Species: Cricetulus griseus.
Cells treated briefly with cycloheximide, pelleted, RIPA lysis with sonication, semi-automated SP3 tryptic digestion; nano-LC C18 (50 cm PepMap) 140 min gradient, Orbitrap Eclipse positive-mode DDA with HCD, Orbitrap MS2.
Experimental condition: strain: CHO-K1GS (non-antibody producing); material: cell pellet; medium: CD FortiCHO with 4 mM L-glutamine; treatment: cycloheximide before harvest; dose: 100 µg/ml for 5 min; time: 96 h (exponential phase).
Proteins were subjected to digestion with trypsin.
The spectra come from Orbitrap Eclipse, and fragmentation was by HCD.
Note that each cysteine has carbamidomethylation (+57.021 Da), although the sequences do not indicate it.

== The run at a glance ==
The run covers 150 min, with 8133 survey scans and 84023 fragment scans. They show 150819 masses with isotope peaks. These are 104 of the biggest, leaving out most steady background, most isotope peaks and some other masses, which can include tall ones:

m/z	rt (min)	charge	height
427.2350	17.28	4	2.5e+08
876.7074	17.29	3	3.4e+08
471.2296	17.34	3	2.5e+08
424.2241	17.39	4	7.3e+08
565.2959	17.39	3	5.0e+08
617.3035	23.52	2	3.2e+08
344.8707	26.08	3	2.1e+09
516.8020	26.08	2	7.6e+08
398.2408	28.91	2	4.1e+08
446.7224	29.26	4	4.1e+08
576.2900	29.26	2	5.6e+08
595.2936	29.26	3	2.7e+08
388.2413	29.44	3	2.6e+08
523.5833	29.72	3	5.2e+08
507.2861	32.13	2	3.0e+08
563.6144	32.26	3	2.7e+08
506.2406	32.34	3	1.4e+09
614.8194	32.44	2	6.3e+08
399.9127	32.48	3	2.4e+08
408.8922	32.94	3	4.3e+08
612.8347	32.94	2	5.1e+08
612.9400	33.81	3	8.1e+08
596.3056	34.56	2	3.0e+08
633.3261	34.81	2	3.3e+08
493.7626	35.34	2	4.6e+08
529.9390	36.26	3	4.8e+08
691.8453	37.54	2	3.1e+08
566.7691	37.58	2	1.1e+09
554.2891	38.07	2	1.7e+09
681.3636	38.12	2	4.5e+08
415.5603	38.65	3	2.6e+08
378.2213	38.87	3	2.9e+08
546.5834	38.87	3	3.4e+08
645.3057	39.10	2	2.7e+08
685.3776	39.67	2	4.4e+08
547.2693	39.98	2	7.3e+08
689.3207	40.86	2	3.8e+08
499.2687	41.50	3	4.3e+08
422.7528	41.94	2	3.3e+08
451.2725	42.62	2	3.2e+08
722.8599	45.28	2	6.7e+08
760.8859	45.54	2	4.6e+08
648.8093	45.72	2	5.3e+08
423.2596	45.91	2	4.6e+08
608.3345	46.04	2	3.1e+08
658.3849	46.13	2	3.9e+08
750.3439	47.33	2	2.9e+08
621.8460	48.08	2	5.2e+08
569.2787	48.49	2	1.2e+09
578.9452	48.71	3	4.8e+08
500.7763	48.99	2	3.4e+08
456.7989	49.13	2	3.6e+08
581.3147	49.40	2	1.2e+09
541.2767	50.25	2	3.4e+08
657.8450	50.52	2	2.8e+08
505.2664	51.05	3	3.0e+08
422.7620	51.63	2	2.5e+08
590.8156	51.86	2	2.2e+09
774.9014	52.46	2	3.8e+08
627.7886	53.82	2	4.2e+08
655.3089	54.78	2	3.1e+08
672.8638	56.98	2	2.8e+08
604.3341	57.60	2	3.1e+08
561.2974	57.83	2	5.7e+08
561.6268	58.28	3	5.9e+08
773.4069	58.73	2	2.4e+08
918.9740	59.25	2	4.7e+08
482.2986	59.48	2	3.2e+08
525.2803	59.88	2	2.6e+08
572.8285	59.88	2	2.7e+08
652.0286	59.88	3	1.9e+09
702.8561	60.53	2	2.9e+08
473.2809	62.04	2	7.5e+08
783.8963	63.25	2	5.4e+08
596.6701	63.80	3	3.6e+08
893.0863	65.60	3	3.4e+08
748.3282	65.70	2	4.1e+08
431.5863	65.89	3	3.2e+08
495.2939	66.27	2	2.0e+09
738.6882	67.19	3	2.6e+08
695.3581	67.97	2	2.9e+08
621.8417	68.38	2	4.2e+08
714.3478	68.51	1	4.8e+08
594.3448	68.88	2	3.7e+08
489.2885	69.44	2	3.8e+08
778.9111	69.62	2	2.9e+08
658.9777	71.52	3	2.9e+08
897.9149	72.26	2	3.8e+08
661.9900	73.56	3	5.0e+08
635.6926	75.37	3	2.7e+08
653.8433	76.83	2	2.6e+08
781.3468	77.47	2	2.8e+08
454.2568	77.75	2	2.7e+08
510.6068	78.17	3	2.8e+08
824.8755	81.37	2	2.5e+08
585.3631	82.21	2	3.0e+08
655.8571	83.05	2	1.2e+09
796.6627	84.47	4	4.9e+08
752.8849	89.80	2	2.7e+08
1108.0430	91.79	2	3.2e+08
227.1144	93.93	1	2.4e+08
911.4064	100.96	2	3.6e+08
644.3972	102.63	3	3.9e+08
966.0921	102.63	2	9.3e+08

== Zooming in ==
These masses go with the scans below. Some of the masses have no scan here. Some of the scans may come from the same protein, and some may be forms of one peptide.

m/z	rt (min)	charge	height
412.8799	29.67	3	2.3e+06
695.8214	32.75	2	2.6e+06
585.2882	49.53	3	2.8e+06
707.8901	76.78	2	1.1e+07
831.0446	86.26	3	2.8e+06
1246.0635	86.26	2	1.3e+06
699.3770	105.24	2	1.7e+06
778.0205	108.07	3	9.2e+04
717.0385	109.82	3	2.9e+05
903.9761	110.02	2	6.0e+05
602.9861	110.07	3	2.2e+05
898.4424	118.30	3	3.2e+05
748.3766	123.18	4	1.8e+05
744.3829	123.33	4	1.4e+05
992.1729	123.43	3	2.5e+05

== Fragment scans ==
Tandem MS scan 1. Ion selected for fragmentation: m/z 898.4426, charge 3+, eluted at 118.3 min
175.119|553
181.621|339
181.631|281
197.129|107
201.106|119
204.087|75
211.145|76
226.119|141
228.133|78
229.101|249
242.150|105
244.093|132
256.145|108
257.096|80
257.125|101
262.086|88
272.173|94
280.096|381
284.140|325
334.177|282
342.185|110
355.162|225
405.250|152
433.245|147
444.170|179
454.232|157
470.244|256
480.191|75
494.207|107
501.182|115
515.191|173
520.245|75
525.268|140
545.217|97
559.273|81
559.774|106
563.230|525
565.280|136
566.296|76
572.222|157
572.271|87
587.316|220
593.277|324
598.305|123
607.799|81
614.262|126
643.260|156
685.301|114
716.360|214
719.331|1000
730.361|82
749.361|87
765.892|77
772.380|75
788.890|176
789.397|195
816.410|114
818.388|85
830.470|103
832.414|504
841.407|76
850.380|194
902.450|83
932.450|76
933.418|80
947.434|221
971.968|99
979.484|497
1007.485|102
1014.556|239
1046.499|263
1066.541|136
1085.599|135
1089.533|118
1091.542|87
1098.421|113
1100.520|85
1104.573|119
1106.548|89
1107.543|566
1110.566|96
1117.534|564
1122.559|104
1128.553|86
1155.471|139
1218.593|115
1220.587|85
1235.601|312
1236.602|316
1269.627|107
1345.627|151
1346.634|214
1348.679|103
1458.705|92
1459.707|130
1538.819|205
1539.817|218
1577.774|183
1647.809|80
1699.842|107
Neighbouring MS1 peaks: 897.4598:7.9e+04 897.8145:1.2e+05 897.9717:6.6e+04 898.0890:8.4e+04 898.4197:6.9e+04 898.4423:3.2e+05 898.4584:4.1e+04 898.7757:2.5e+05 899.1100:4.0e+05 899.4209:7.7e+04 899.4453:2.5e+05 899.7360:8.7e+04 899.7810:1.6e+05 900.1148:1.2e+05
Peaks accounted for: y2 +CT at 280.10 | y4 +PW at 563.23 | y5 +R at 719.33 | y6 +I at 832.41 | y7 +F at 979.48 | y8 +Q at 1107.54 | y9 +Q at 1235.60 | y10 +L at 1348.68 | y12 2+ +PM at 788.89 | y13 +A at 1647.81 | b3 +LGY at 334.18 | b4 +V at 433.25 | b5 +C at 593.28 | b7 +PQ at 818.39 | b8 +E at 947.43 | b9 +V at 1046.50 | b10 +A at 1117.53 | b12 +PM at 1345.63 | b13 +L at 1458.71 | y2-H2O at 262.09 | y4-H2O at 545.22 | y8-H2O at 1089.53 | b10-NH3 at 1100.52 | a4 at 405.25 | a5 at 565.28 | internal PML at 342.19 | internal PQE at 355.16 | internal PWC at 444.17 | internal PQEV at 454.23 | internal PMLQ at 470.24 | internal GYVC at 480.19 | internal CPQE at 515.19 | internal PQEVA at 525.27 | internal PMLQQ at 598.31 | y12 2+ isotope at 789.40 | y9 isotope at 1236.60 | b12 isotope at 1346.63 | b13 isotope at 1459.71
Best hit: LGYVCPQEVAPMLQQFIRPWCT
Conf.: 99%

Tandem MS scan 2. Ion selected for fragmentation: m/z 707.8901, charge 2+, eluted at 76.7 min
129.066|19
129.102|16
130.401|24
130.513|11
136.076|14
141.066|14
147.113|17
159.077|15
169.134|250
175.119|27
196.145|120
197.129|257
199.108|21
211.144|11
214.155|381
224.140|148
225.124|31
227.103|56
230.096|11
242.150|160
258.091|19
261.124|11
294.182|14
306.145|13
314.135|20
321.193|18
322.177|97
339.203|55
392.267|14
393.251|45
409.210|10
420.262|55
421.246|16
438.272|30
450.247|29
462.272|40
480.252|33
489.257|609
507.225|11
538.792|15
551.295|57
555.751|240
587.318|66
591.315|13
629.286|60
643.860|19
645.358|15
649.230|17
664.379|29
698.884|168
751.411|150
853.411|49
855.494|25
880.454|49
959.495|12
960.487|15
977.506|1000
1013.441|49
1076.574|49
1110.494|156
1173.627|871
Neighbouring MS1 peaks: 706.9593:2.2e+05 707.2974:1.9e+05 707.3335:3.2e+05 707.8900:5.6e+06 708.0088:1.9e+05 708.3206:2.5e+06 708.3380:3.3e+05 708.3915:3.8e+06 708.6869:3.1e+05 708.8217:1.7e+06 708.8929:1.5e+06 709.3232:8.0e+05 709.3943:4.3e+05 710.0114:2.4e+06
Peaks accounted for: y1 +R at 175.12 | y4 +GFA at 450.25 | y5 +T at 551.30 | y8 +ESI at 880.45 | y9 +P at 977.51 | y9 2+ at 489.26 | y10 +V at 1076.57 | y10 2+ at 538.79 | y11 +P at 1173.63 | y11 2+ at 587.32 | y12 2+ +L at 643.86 | b2 +QL at 242.15 | b3 +P at 339.20 | b4 +V at 438.27 | y9-H2O at 959.50 | y9-NH3 at 960.49 | y9-H2O 2+ at 480.25 | b2-H2O at 224.14 | b2-NH3 at 225.12 | b3-H2O at 321.19 | b3-NH3 at 322.18 | b4-H2O at 420.26 | b4-NH3 at 421.25 | a2 at 214.16 | prec-H2O 2+ at 698.88 | internal PV-CO at 169.13 | internal PV at 197.13 | internal PE-CO at 199.11 | internal LP at 211.14 | internal PE at 227.10 | internal PES at 314.14
Best hit: QLPVPESITGFAR
Conf.: 99%
Probably mixed in: SAFPCFDEPAFK, 2+, precursor 708.32. Ions: y1 at 147.11 | b2 at 159.08 | y2 at 294.18 | b3 at 306.15 | y4 at 462.27 | y5 at 591.32 | y7 at 853.41 | y8 at 1013.44 | y9 at 1110.49

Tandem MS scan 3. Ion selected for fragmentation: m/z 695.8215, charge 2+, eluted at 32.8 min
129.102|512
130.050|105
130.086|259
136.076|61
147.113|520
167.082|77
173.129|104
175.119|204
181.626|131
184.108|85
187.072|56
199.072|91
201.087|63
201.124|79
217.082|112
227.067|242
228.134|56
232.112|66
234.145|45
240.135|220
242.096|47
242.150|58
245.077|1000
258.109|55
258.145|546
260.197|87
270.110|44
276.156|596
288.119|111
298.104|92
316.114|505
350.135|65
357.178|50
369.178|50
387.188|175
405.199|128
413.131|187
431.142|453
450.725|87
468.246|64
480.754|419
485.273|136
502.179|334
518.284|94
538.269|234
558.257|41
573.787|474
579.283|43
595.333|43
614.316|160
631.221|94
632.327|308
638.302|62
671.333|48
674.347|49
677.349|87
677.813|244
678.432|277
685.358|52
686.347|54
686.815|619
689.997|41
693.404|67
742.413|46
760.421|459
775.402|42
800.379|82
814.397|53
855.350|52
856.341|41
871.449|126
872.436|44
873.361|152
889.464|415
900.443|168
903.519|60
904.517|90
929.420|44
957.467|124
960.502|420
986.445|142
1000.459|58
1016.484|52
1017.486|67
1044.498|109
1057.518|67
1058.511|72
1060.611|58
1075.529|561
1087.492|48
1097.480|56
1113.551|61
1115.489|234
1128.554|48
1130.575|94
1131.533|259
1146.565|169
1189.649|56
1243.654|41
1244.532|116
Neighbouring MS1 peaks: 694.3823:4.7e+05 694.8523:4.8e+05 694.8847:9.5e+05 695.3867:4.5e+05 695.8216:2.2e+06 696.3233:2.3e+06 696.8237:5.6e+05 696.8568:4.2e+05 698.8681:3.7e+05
Peaks accounted for: y1 +R at 175.12 | y5 at 674.35 | y7 +PE at 900.44 | y7 2+ at 450.73 | y8 +G at 957.47 | y9 +S at 1044.50 | y10 +S at 1131.53 | b2-H2O at 242.10 | a2 at 232.11 | prec-H2O 2+ at 686.82
Best hit: QMSSGPEEQLER
Conf.: 90%

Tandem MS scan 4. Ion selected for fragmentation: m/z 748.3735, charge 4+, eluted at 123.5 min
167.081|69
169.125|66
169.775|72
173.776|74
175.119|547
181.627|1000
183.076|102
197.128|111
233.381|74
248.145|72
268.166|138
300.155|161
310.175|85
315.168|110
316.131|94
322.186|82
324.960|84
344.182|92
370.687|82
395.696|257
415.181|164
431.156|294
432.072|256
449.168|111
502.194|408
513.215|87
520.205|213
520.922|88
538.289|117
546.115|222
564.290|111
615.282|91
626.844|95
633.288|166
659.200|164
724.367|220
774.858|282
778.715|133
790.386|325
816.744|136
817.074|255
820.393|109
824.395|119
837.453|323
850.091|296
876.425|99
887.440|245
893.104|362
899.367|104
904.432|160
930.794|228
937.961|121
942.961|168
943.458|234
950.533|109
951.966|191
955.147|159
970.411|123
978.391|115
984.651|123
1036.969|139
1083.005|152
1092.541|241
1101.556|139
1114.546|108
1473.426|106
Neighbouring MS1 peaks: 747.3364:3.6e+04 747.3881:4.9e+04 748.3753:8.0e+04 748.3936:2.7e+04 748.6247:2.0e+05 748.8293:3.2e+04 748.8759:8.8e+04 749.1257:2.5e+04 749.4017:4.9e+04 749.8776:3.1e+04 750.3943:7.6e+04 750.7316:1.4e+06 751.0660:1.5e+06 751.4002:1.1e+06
Peaks accounted for: y1 +R at 175.12 | y2 +F at 322.19 | y4 +NQ at 564.29 | y6 +PE at 790.39 | y6 2+ at 395.70 | y7 +N at 904.43 | y13 2+ at 774.86 | y14 2+ +V at 824.40 | y16 2+ +NL at 937.96 | b2-H2O at 183.08
Best hit: EAIETIVAAMSNLVPPVELANPENQFR with a calcium ion in place of two protons (+37.947 Da); the site is not settled
Conf.: 40%
Next best: other [60%]

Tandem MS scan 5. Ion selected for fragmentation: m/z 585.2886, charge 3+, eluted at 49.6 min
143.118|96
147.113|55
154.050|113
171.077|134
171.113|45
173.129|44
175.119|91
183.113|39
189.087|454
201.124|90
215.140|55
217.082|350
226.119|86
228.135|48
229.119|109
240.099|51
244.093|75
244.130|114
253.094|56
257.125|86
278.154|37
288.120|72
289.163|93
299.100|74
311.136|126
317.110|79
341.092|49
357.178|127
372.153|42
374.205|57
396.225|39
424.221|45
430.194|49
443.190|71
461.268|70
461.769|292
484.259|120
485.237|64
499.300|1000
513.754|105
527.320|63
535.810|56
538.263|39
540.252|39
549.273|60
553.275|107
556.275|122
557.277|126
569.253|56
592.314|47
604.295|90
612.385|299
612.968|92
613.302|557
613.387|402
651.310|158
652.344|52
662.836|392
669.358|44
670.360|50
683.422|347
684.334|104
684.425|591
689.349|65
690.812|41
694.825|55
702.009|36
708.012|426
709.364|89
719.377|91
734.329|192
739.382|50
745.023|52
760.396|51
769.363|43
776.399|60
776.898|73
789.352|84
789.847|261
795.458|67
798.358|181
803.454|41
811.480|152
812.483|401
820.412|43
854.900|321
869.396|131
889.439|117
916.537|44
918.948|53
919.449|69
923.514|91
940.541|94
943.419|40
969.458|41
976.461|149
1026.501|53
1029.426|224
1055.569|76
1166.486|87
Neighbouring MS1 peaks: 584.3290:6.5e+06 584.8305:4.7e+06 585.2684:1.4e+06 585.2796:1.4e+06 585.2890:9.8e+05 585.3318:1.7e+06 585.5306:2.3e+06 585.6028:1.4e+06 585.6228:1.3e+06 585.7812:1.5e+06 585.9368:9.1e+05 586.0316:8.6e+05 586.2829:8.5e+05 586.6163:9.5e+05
Peaks accounted for: nothing assigned
Best hit: no confident match
Several fragments fit a peptide of similar m/z: LDQQALPLGGR, 2+, precursor 584.33. Ions: y1 at 175.12 | b2 at 229.12 | y3 at 289.16 | b3 at 357.18 | b4 at 485.24 | y5 at 499.30 | b5 at 556.28 | y6 at 612.39 | b6 at 669.36 | y7 at 683.42 | y8 at 811.48

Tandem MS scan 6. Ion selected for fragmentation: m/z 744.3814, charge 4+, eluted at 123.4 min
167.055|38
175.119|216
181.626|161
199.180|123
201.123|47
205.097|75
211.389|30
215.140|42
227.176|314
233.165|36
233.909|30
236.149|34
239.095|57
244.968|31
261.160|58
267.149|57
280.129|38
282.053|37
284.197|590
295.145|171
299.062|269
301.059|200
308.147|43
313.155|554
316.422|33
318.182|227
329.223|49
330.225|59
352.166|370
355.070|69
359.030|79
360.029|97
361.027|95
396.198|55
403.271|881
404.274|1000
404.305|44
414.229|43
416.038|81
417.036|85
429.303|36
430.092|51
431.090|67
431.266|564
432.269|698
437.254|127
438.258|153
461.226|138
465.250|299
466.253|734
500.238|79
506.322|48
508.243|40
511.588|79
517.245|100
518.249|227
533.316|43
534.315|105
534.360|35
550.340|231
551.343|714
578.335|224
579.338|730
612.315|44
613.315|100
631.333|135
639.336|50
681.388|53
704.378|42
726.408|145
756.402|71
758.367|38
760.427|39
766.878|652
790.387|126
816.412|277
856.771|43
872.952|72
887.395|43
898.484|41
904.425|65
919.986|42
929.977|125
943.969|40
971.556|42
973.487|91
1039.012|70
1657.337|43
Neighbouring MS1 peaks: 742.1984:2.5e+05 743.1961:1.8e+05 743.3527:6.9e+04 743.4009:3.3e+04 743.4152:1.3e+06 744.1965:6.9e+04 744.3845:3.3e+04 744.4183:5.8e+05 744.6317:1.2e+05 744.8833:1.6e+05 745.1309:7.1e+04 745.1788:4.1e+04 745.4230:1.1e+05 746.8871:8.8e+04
Peaks accounted for: y1 +R at 175.12 | y6 at 790.39 | y7 +N at 904.43 | y13 2+ at 766.88 | y14 2+ +V at 816.41 | y15 2+ +L at 872.95 | y16 2+ +N at 929.98 | y17 2+ +S at 973.49 | y18 2+ +M at 1039.01 | b9 at 898.48 | y7-NH3 at 887.40 | y13-NH3 2+ at 758.37 | b6-H2O at 639.34
Best hit: EAIETIVAAMSNLVPPVELANPENQFR, carrying a sodium ion in place of a proton (+21.982 Da) at an undetermined site
Conf.: 40%
Next best: other [60%]

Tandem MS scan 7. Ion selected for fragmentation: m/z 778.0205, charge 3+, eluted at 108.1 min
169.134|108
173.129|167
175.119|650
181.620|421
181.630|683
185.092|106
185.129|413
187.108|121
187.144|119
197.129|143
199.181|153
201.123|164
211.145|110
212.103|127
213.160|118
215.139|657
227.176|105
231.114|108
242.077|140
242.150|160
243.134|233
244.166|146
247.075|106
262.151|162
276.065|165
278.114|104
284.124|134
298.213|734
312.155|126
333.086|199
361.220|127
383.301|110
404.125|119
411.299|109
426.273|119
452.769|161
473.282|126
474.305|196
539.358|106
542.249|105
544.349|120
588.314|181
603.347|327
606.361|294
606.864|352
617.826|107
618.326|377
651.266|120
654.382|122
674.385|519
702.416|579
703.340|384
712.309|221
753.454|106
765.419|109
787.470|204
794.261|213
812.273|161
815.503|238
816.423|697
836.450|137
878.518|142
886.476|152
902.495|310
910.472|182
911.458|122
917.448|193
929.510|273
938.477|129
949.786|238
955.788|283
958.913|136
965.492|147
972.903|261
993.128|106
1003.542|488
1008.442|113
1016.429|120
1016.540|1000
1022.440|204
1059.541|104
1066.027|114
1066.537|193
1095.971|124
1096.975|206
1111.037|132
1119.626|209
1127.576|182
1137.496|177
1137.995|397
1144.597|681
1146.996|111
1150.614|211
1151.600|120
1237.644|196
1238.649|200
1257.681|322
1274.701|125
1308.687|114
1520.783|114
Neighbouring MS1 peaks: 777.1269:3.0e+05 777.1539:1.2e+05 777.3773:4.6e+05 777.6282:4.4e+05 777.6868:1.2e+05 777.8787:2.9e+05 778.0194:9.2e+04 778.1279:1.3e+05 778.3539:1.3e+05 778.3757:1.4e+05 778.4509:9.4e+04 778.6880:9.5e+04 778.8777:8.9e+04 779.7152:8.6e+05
Peaks accounted for: y1 +R at 175.12 | y2 +S at 262.15 | y3 +V at 361.22 | y4 +I at 474.31 | y5 +E at 603.35 | y6 +A at 674.39 | y7 +L at 787.47 | y8 +D at 902.50 | y9 +T at 1003.54 | y10 +F at 1150.61 | y11 +S at 1237.64 | y12 +A at 1308.69 | b2 +DC at 276.07 | b3 +G at 333.09 | b4 +A at 404.13 | b7 +FTC at 812.27 | b7-H2O at 794.26 | y11 isotope at 1238.65
Best hit: DCGAFTCPNASFTDLAEIVSR selected as M+1
Conf.: 99%

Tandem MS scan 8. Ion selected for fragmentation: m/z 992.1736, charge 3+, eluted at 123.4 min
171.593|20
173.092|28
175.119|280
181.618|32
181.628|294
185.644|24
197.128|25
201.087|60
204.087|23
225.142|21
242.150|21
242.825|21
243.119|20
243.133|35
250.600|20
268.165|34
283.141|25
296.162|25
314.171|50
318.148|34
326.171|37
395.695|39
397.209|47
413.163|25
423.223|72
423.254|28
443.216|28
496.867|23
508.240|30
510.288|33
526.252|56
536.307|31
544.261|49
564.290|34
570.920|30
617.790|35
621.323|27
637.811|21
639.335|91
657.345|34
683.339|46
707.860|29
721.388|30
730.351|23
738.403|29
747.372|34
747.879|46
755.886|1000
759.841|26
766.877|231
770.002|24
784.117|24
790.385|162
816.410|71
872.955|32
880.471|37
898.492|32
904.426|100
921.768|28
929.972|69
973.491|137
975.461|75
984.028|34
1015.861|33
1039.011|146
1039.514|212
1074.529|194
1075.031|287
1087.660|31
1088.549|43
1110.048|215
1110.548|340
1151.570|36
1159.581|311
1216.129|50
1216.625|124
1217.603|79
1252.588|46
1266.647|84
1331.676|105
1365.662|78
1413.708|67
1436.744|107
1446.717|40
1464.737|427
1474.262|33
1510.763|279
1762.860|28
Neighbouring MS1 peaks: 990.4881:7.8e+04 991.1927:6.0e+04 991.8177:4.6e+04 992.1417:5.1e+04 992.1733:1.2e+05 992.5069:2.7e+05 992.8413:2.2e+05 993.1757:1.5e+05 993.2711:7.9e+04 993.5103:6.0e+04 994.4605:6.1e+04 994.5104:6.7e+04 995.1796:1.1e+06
Peaks accounted for: nothing assigned
Best hit: no reliable match

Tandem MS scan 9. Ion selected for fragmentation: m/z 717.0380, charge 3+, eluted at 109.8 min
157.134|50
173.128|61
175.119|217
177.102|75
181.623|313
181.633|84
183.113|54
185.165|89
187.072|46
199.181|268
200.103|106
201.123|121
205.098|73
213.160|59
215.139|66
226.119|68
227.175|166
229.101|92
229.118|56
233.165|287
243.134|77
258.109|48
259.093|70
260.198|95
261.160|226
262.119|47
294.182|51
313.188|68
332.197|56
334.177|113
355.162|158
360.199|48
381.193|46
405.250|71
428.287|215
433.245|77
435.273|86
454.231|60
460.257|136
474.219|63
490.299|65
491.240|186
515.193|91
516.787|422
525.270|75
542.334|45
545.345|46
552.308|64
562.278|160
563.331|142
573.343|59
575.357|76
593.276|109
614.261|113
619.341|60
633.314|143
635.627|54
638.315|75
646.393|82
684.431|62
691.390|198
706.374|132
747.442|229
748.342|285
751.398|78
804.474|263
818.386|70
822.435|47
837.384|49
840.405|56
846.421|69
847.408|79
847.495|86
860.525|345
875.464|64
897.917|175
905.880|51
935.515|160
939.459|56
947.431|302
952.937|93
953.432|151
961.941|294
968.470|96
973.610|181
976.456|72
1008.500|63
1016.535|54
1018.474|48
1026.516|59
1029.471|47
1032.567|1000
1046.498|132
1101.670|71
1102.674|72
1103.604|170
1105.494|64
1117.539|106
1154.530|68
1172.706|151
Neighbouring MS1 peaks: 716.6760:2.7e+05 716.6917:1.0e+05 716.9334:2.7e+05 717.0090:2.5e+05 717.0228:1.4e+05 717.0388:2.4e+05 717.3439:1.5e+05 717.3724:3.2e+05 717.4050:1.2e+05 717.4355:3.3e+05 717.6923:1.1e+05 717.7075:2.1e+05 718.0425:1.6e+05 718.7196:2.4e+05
Compared with scan 1, this peptide measures about 544.21 Da lighter. Shared peaks include scan 1's b3, b4, b5, b7, b8, b9 and b10. Moved by the same mass: scan 1's y5 to 175.12 (y1 here), y7 to 435.27 (y3 here), y8 to 563.33 (y4 here), y9 to 691.39 (y5 here), y10 to 804.47 (y6 here).
Peaks accounted for: y1 +R at 175.12 | y3 +FI at 435.27 | y4 +Q at 563.33 | y5 +Q at 691.39 | y6 +L at 804.47 | y7 +M at 935.52 | y8 +P at 1032.57 | y8 2+ at 516.79 | y9 +A at 1103.60 | y9 2+ at 552.31 | b3 +LGY at 334.18 | b4 +V at 433.25 | b5 +C at 593.28 | b7 +PQ at 818.39 | b8 +E at 947.43 | b9 +V at 1046.50 | b10 +A at 1117.54 | b9-NH3 at 1029.47 | a4 at 405.25 | internal PQE at 355.16 | internal PQEV at 454.23 | internal CPQE at 515.19 | internal PQEVA at 525.27
Best hit: LGYVCPQEVAPMLQQFIR
Conf.: 99%

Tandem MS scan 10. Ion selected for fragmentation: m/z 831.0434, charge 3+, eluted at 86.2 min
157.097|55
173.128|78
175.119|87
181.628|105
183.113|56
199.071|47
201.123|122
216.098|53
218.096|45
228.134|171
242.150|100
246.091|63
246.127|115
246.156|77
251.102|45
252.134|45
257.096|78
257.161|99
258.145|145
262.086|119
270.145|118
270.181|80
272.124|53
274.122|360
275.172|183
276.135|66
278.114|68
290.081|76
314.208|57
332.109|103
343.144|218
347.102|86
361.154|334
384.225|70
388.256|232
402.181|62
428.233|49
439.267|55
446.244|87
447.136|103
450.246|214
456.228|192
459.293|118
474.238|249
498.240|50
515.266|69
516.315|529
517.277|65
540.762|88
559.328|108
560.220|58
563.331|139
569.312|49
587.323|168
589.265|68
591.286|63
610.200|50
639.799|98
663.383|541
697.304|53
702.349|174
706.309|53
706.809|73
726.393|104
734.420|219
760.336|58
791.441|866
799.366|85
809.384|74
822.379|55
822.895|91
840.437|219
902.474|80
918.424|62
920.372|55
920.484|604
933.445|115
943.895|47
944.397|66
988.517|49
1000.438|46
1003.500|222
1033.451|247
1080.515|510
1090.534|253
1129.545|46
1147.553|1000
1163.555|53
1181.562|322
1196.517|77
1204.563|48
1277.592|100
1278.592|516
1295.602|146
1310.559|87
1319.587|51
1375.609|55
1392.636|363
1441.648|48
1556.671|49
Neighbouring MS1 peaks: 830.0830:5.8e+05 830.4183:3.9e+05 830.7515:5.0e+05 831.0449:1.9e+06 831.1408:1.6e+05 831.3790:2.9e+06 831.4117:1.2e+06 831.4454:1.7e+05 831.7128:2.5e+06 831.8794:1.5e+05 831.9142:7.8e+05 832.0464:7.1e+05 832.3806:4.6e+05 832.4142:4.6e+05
Peaks accounted for: y2 +QK at 275.17 | y3 +L at 388.26 | y4 +A at 459.29 | y5 +G at 516.32 | y6 +F at 663.38 | y7 +A at 734.42 | y8 +G at 791.44 | y9 +E at 920.48 | y10 +C at 1080.52 | y10 2+ at 540.76 | y11 +T at 1181.56 | y11 2+ at 591.29 | y12 +N at 1295.60 | b2 +LC at 274.12 | b3 +S at 361.15 | b4 +L at 474.24 | b5 +L at 587.32 | b6 +D at 702.35 | b8 +SE at 918.42 | b9 +D at 1033.45 | b10 +Y at 1196.52 | b11 +N at 1310.56 | y2-H2O at 257.16 | y2-NH3 at 258.15 | y9-H2O at 902.47 | y11-H2O at 1163.56 | y12-H2O at 1277.59 | y12-NH3 2+ at 639.80 | y13-NH3 at 1441.65 | y14-NH3 at 1556.67 | y17-H2O 2+ at 943.90 | y17-NH3 2+ at 944.40 | y18-H2O 2+ at 1000.44 | b3-H2O at 343.14 | b4-H2O at 456.23 | b5-H2O at 569.31 | a2 at 246.13 | a4 at 446.24 | a5 at 559.33 | internal SL-CO at 173.13 | internal SL-H2O at 183.11 | internal SL at 201.12 | internal NT at 216.10 | internal LQ at 242.15 | internal TC at 262.09 | internal GAF at 276.14 | internal YN at 278.11 | internal CE at 290.08 | internal SLL at 314.21 | internal DSE at 332.11 | internal CEG at 347.10 | internal DSED at 447.14
Best hit: LCSLLDSEDYNTCEGAFGALQK
Conf.: 99%
Probably mixed in: GVINMGSYNYLGFAR, 2+, precursor 831.41. Ions: b2 at 157.10 | y1 at 175.12 | y2 at 246.16 | b3 at 270.18 | b4 at 384.23 | y4 at 450.25 | b5 at 515.27 | y5 at 563.33 | y6 at 726.39 | b8 at 822.38 | y7 at 840.44 | y8 at 1003.50 | y9 at 1090.53 | y10 at 1147.55 | y11 at 1278.59 | y12 at 1392.64

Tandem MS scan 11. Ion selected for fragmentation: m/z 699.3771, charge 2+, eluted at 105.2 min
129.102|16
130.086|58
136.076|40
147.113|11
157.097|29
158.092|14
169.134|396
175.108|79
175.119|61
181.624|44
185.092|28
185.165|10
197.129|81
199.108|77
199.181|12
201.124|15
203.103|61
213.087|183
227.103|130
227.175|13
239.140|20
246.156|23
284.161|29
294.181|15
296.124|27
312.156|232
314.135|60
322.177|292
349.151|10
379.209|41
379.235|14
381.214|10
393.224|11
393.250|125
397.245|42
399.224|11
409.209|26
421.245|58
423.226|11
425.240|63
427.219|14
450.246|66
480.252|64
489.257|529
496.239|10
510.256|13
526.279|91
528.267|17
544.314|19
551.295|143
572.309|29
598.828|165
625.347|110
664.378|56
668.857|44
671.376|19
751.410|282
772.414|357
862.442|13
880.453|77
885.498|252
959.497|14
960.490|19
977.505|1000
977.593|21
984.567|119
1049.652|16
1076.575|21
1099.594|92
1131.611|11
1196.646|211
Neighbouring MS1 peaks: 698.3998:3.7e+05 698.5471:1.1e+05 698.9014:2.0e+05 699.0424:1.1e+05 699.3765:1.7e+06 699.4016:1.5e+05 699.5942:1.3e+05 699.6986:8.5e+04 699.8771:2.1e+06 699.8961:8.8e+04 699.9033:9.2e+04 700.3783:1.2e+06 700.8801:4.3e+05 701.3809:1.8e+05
Compared with scan 2, this peptide measures about 17.03 Da lighter. The peaks in common include that scan's y1, y4, y5, y8, y9, y9 2+ and y10. Moved by the same mass: that scan's b3 to 322.18, b4 to 421.25.
Peaks accounted for: y1 +R at 175.12 | y2 +A at 246.16 | y3 +F at 393.22 | y4 +G at 450.25 | y5 +T at 551.30 | y6 +I at 664.38 | y7 +S at 751.41 | y8 +E at 880.45 | y9 +P at 977.51 | y9 2+ at 489.26 | y10 +V at 1076.58 | b3 +[Gln->pyro-Glu]-QLP at 322.18 | b4 +V at 421.25 | y1-NH3 at 158.09 | y8-H2O at 862.44 | y9-H2O at 959.50 | y9-H2O 2+ at 480.25 | a2 at 197.13 | a3 at 294.18 | a4 at 393.25 | internal PE-CO at 199.11 | internal SI at 201.12 | internal PE at 227.10 | internal PES-H2O at 296.12 | internal PES at 314.14 | internal PVPE at 423.23 | internal PESI at 427.22 | internal PVPES at 510.26 | internal PESIT at 528.27
Best hit: [Gln->pyro-Glu]-QLPVPESITGFAR
Conf.: 99%
Probably mixed in: TTPDVIFVFGFR, 2+, precursor 699.88. Ions: b2 at 203.10 | y3 at 379.21 | y4 at 526.28 | y5 at 625.35 | y6 at 772.41 | y7 at 885.50 | y8 at 984.57 | y9 at 1099.59 | y10 at 1196.65

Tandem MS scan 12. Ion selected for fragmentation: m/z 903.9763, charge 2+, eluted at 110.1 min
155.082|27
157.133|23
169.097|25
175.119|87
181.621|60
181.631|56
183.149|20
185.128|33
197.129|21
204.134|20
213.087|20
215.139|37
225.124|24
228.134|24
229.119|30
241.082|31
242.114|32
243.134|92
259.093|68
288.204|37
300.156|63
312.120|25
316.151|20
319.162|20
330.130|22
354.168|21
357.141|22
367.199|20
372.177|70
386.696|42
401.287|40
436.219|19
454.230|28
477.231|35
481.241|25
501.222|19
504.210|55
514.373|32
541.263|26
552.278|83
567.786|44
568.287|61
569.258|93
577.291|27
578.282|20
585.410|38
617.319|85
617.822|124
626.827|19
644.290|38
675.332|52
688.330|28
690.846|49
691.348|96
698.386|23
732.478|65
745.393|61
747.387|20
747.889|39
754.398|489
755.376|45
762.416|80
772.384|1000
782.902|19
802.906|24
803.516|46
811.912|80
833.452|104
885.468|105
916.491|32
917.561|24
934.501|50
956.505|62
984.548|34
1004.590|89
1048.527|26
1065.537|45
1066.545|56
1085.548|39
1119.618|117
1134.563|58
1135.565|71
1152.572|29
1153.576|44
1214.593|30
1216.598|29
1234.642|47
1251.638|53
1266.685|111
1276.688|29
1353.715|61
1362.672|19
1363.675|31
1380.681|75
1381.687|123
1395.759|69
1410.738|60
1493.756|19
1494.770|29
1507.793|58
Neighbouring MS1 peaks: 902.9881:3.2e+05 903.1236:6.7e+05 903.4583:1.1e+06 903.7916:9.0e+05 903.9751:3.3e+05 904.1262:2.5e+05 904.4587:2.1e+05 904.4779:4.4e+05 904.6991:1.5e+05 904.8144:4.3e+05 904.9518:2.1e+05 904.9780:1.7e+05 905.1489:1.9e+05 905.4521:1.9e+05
Peaks accounted for: y1 +R at 175.12 | y2 +L at 288.20 | y3 +L at 401.29 | y4 +L at 514.37 | y5 +A at 585.41 | y6 +F at 732.48 | y7 +A at 803.52 | y8 +N at 917.56 | y9 +S at 1004.59 | y10 +D at 1119.62 | y11 +F at 1266.69 | y12 +S at 1353.72 | y13 +G at 1410.74 | y14 +P at 1507.79 | y14 2+ at 754.40 | y15 2+ +D at 811.91 | b2 +LA at 185.13 | b3 +D at 300.16 | b5 +PG at 454.23 | b6 +S at 541.26 | b7 +F at 688.33 | y14-H2O 2+ at 745.39 | y15-H2O 2+ at 802.91 | b5-H2O at 436.22 | a2 at 157.13 | internal PGS at 242.11 | internal DPGS at 357.14 | internal PGSFD at 504.21
Best hit: LADPGSFDSNAFALLLR
Conf.: 99%

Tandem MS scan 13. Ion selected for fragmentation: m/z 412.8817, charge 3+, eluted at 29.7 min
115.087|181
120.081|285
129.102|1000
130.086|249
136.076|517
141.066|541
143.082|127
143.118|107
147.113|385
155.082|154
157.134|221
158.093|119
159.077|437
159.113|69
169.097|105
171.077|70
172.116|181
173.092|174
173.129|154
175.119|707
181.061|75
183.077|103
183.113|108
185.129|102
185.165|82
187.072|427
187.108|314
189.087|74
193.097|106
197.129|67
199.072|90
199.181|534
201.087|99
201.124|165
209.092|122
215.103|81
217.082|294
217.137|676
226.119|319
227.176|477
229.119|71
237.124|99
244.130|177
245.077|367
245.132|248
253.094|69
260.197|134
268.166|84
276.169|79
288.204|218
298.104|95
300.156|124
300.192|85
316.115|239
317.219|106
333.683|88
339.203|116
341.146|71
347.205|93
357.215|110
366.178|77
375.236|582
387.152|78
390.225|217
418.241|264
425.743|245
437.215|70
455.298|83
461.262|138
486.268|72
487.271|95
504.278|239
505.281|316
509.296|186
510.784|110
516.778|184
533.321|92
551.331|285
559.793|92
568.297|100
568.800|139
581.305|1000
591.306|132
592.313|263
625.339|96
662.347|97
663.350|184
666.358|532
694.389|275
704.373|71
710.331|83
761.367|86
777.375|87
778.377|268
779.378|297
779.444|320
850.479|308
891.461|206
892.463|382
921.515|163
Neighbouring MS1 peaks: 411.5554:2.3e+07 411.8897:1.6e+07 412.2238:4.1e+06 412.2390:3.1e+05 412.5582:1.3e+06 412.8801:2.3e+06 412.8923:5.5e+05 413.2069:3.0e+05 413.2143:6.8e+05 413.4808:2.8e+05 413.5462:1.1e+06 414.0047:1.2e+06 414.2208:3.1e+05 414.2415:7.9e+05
Peaks accounted for: y1 +K at 147.11 | y2 +L at 260.20 | y3 +G at 317.22 | y3 2+ at 159.11 | y5 +HP at 551.33 | y5 2+ at 276.17 | y6 +D at 666.36 | y6 2+ at 333.68 | y7 +L at 779.44 | y7 2+ at 390.23 | y8 +A at 850.48 | y8 2+ at 425.74 | y9 +A at 921.52 | y9 2+ at 461.26 | b2 +AD at 187.07 | b3 +E at 316.12 | b4 +A at 387.15 | y1-H2O at 129.10 | y1-NH3 at 130.09 | y3-NH3 at 300.19 | y10-H2O 2+ at 516.78 | b3-H2O at 298.10 | a2 at 159.08 | internal PGL at 268.17 | internal ALD at 300.16 | internal LDH at 366.18 | internal ALDH at 437.22
Best hit: ADEAALDHPGLK
Conf.: 99%
Probably mixed in: VDKLDASESLR, 3+, precursor 411.56. Ions: y1 at 175.12 | b2 at 215.10 | y2 at 288.20 | y3 at 375.24 | y4 at 504.28 | y6 at 662.35 | y7 at 777.38

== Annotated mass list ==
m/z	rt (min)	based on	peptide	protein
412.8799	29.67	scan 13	ADEAALDHPGLK	COMM domain-containing protein 3 (A0A3L7I2B0)
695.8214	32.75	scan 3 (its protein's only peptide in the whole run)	QMSSGPEEQLER	Pnpla7 (rests on one peptide)
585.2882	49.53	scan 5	not assigned	-
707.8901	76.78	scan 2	QLPVPESITGFAR	Cisd2
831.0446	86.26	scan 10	LCSLLDSEDYNTCEGAFGALQK	Transportin-1 (A0A061IFX0)
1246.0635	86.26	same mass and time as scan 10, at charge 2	LCSLLDSEDYNTCEGAFGALQK	Transportin-1 (A0A061IFX0)
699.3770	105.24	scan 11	[Gln->pyro-Glu]-QLPVPESITGFAR	Cisd2
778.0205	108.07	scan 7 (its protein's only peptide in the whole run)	DCGAFTCPNASFTDLAEIVSR selected as M+1	Pnpla7 (rests on one peptide)
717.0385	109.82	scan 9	LGYVCPQEVAPMLQQFIR	Transportin-1 (A0A061IFX0)
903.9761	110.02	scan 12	LADPGSFDSNAFALLLR	COMM domain-containing protein 3 (A0A3L7I2B0)
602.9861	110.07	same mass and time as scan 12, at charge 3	LADPGSFDSNAFALLLR	COMM domain-containing protein 3 (A0A3L7I2B0)
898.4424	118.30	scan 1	LGYVCPQEVAPMLQQFIRPWCT	Transportin-1 (A0A061IFX0)
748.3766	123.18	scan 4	EAIETIVAAMSNLVPPVELANPENQFR and a calcium ion in place of two protons (+37.947 Da), position not fixed by the fragments (only a guess)	GNAS, if the peptide is right
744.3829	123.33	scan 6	EAIETIVAAMSNLVPPVELANPENQFR and a sodium ion in place of a proton (+21.982 Da), position not fixed by the fragments (only a guess)	GNAS, if the peptide is right
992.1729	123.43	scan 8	not assigned	-

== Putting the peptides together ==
- Scans 1, 9 and 10: 3 peptides of Transportin-1 (H671_2g5755, A0A061IFX0). These scans cover residues 143-164 and 788-809 of its 900 residues.
- Scans 3 and 7: 2 peptides of lysophospholipase (Pnpla7, A0A9J7G7U0). These scans cover residues 340-351 and 1258-1278 of its 1357 residues.
- Scans 12 and 13: 2 peptides of COMM domain-containing protein 3 (LOC100754672, A0A3L7I2B0). These scans cover residues 14-30 and 41-52 of its 195 residues.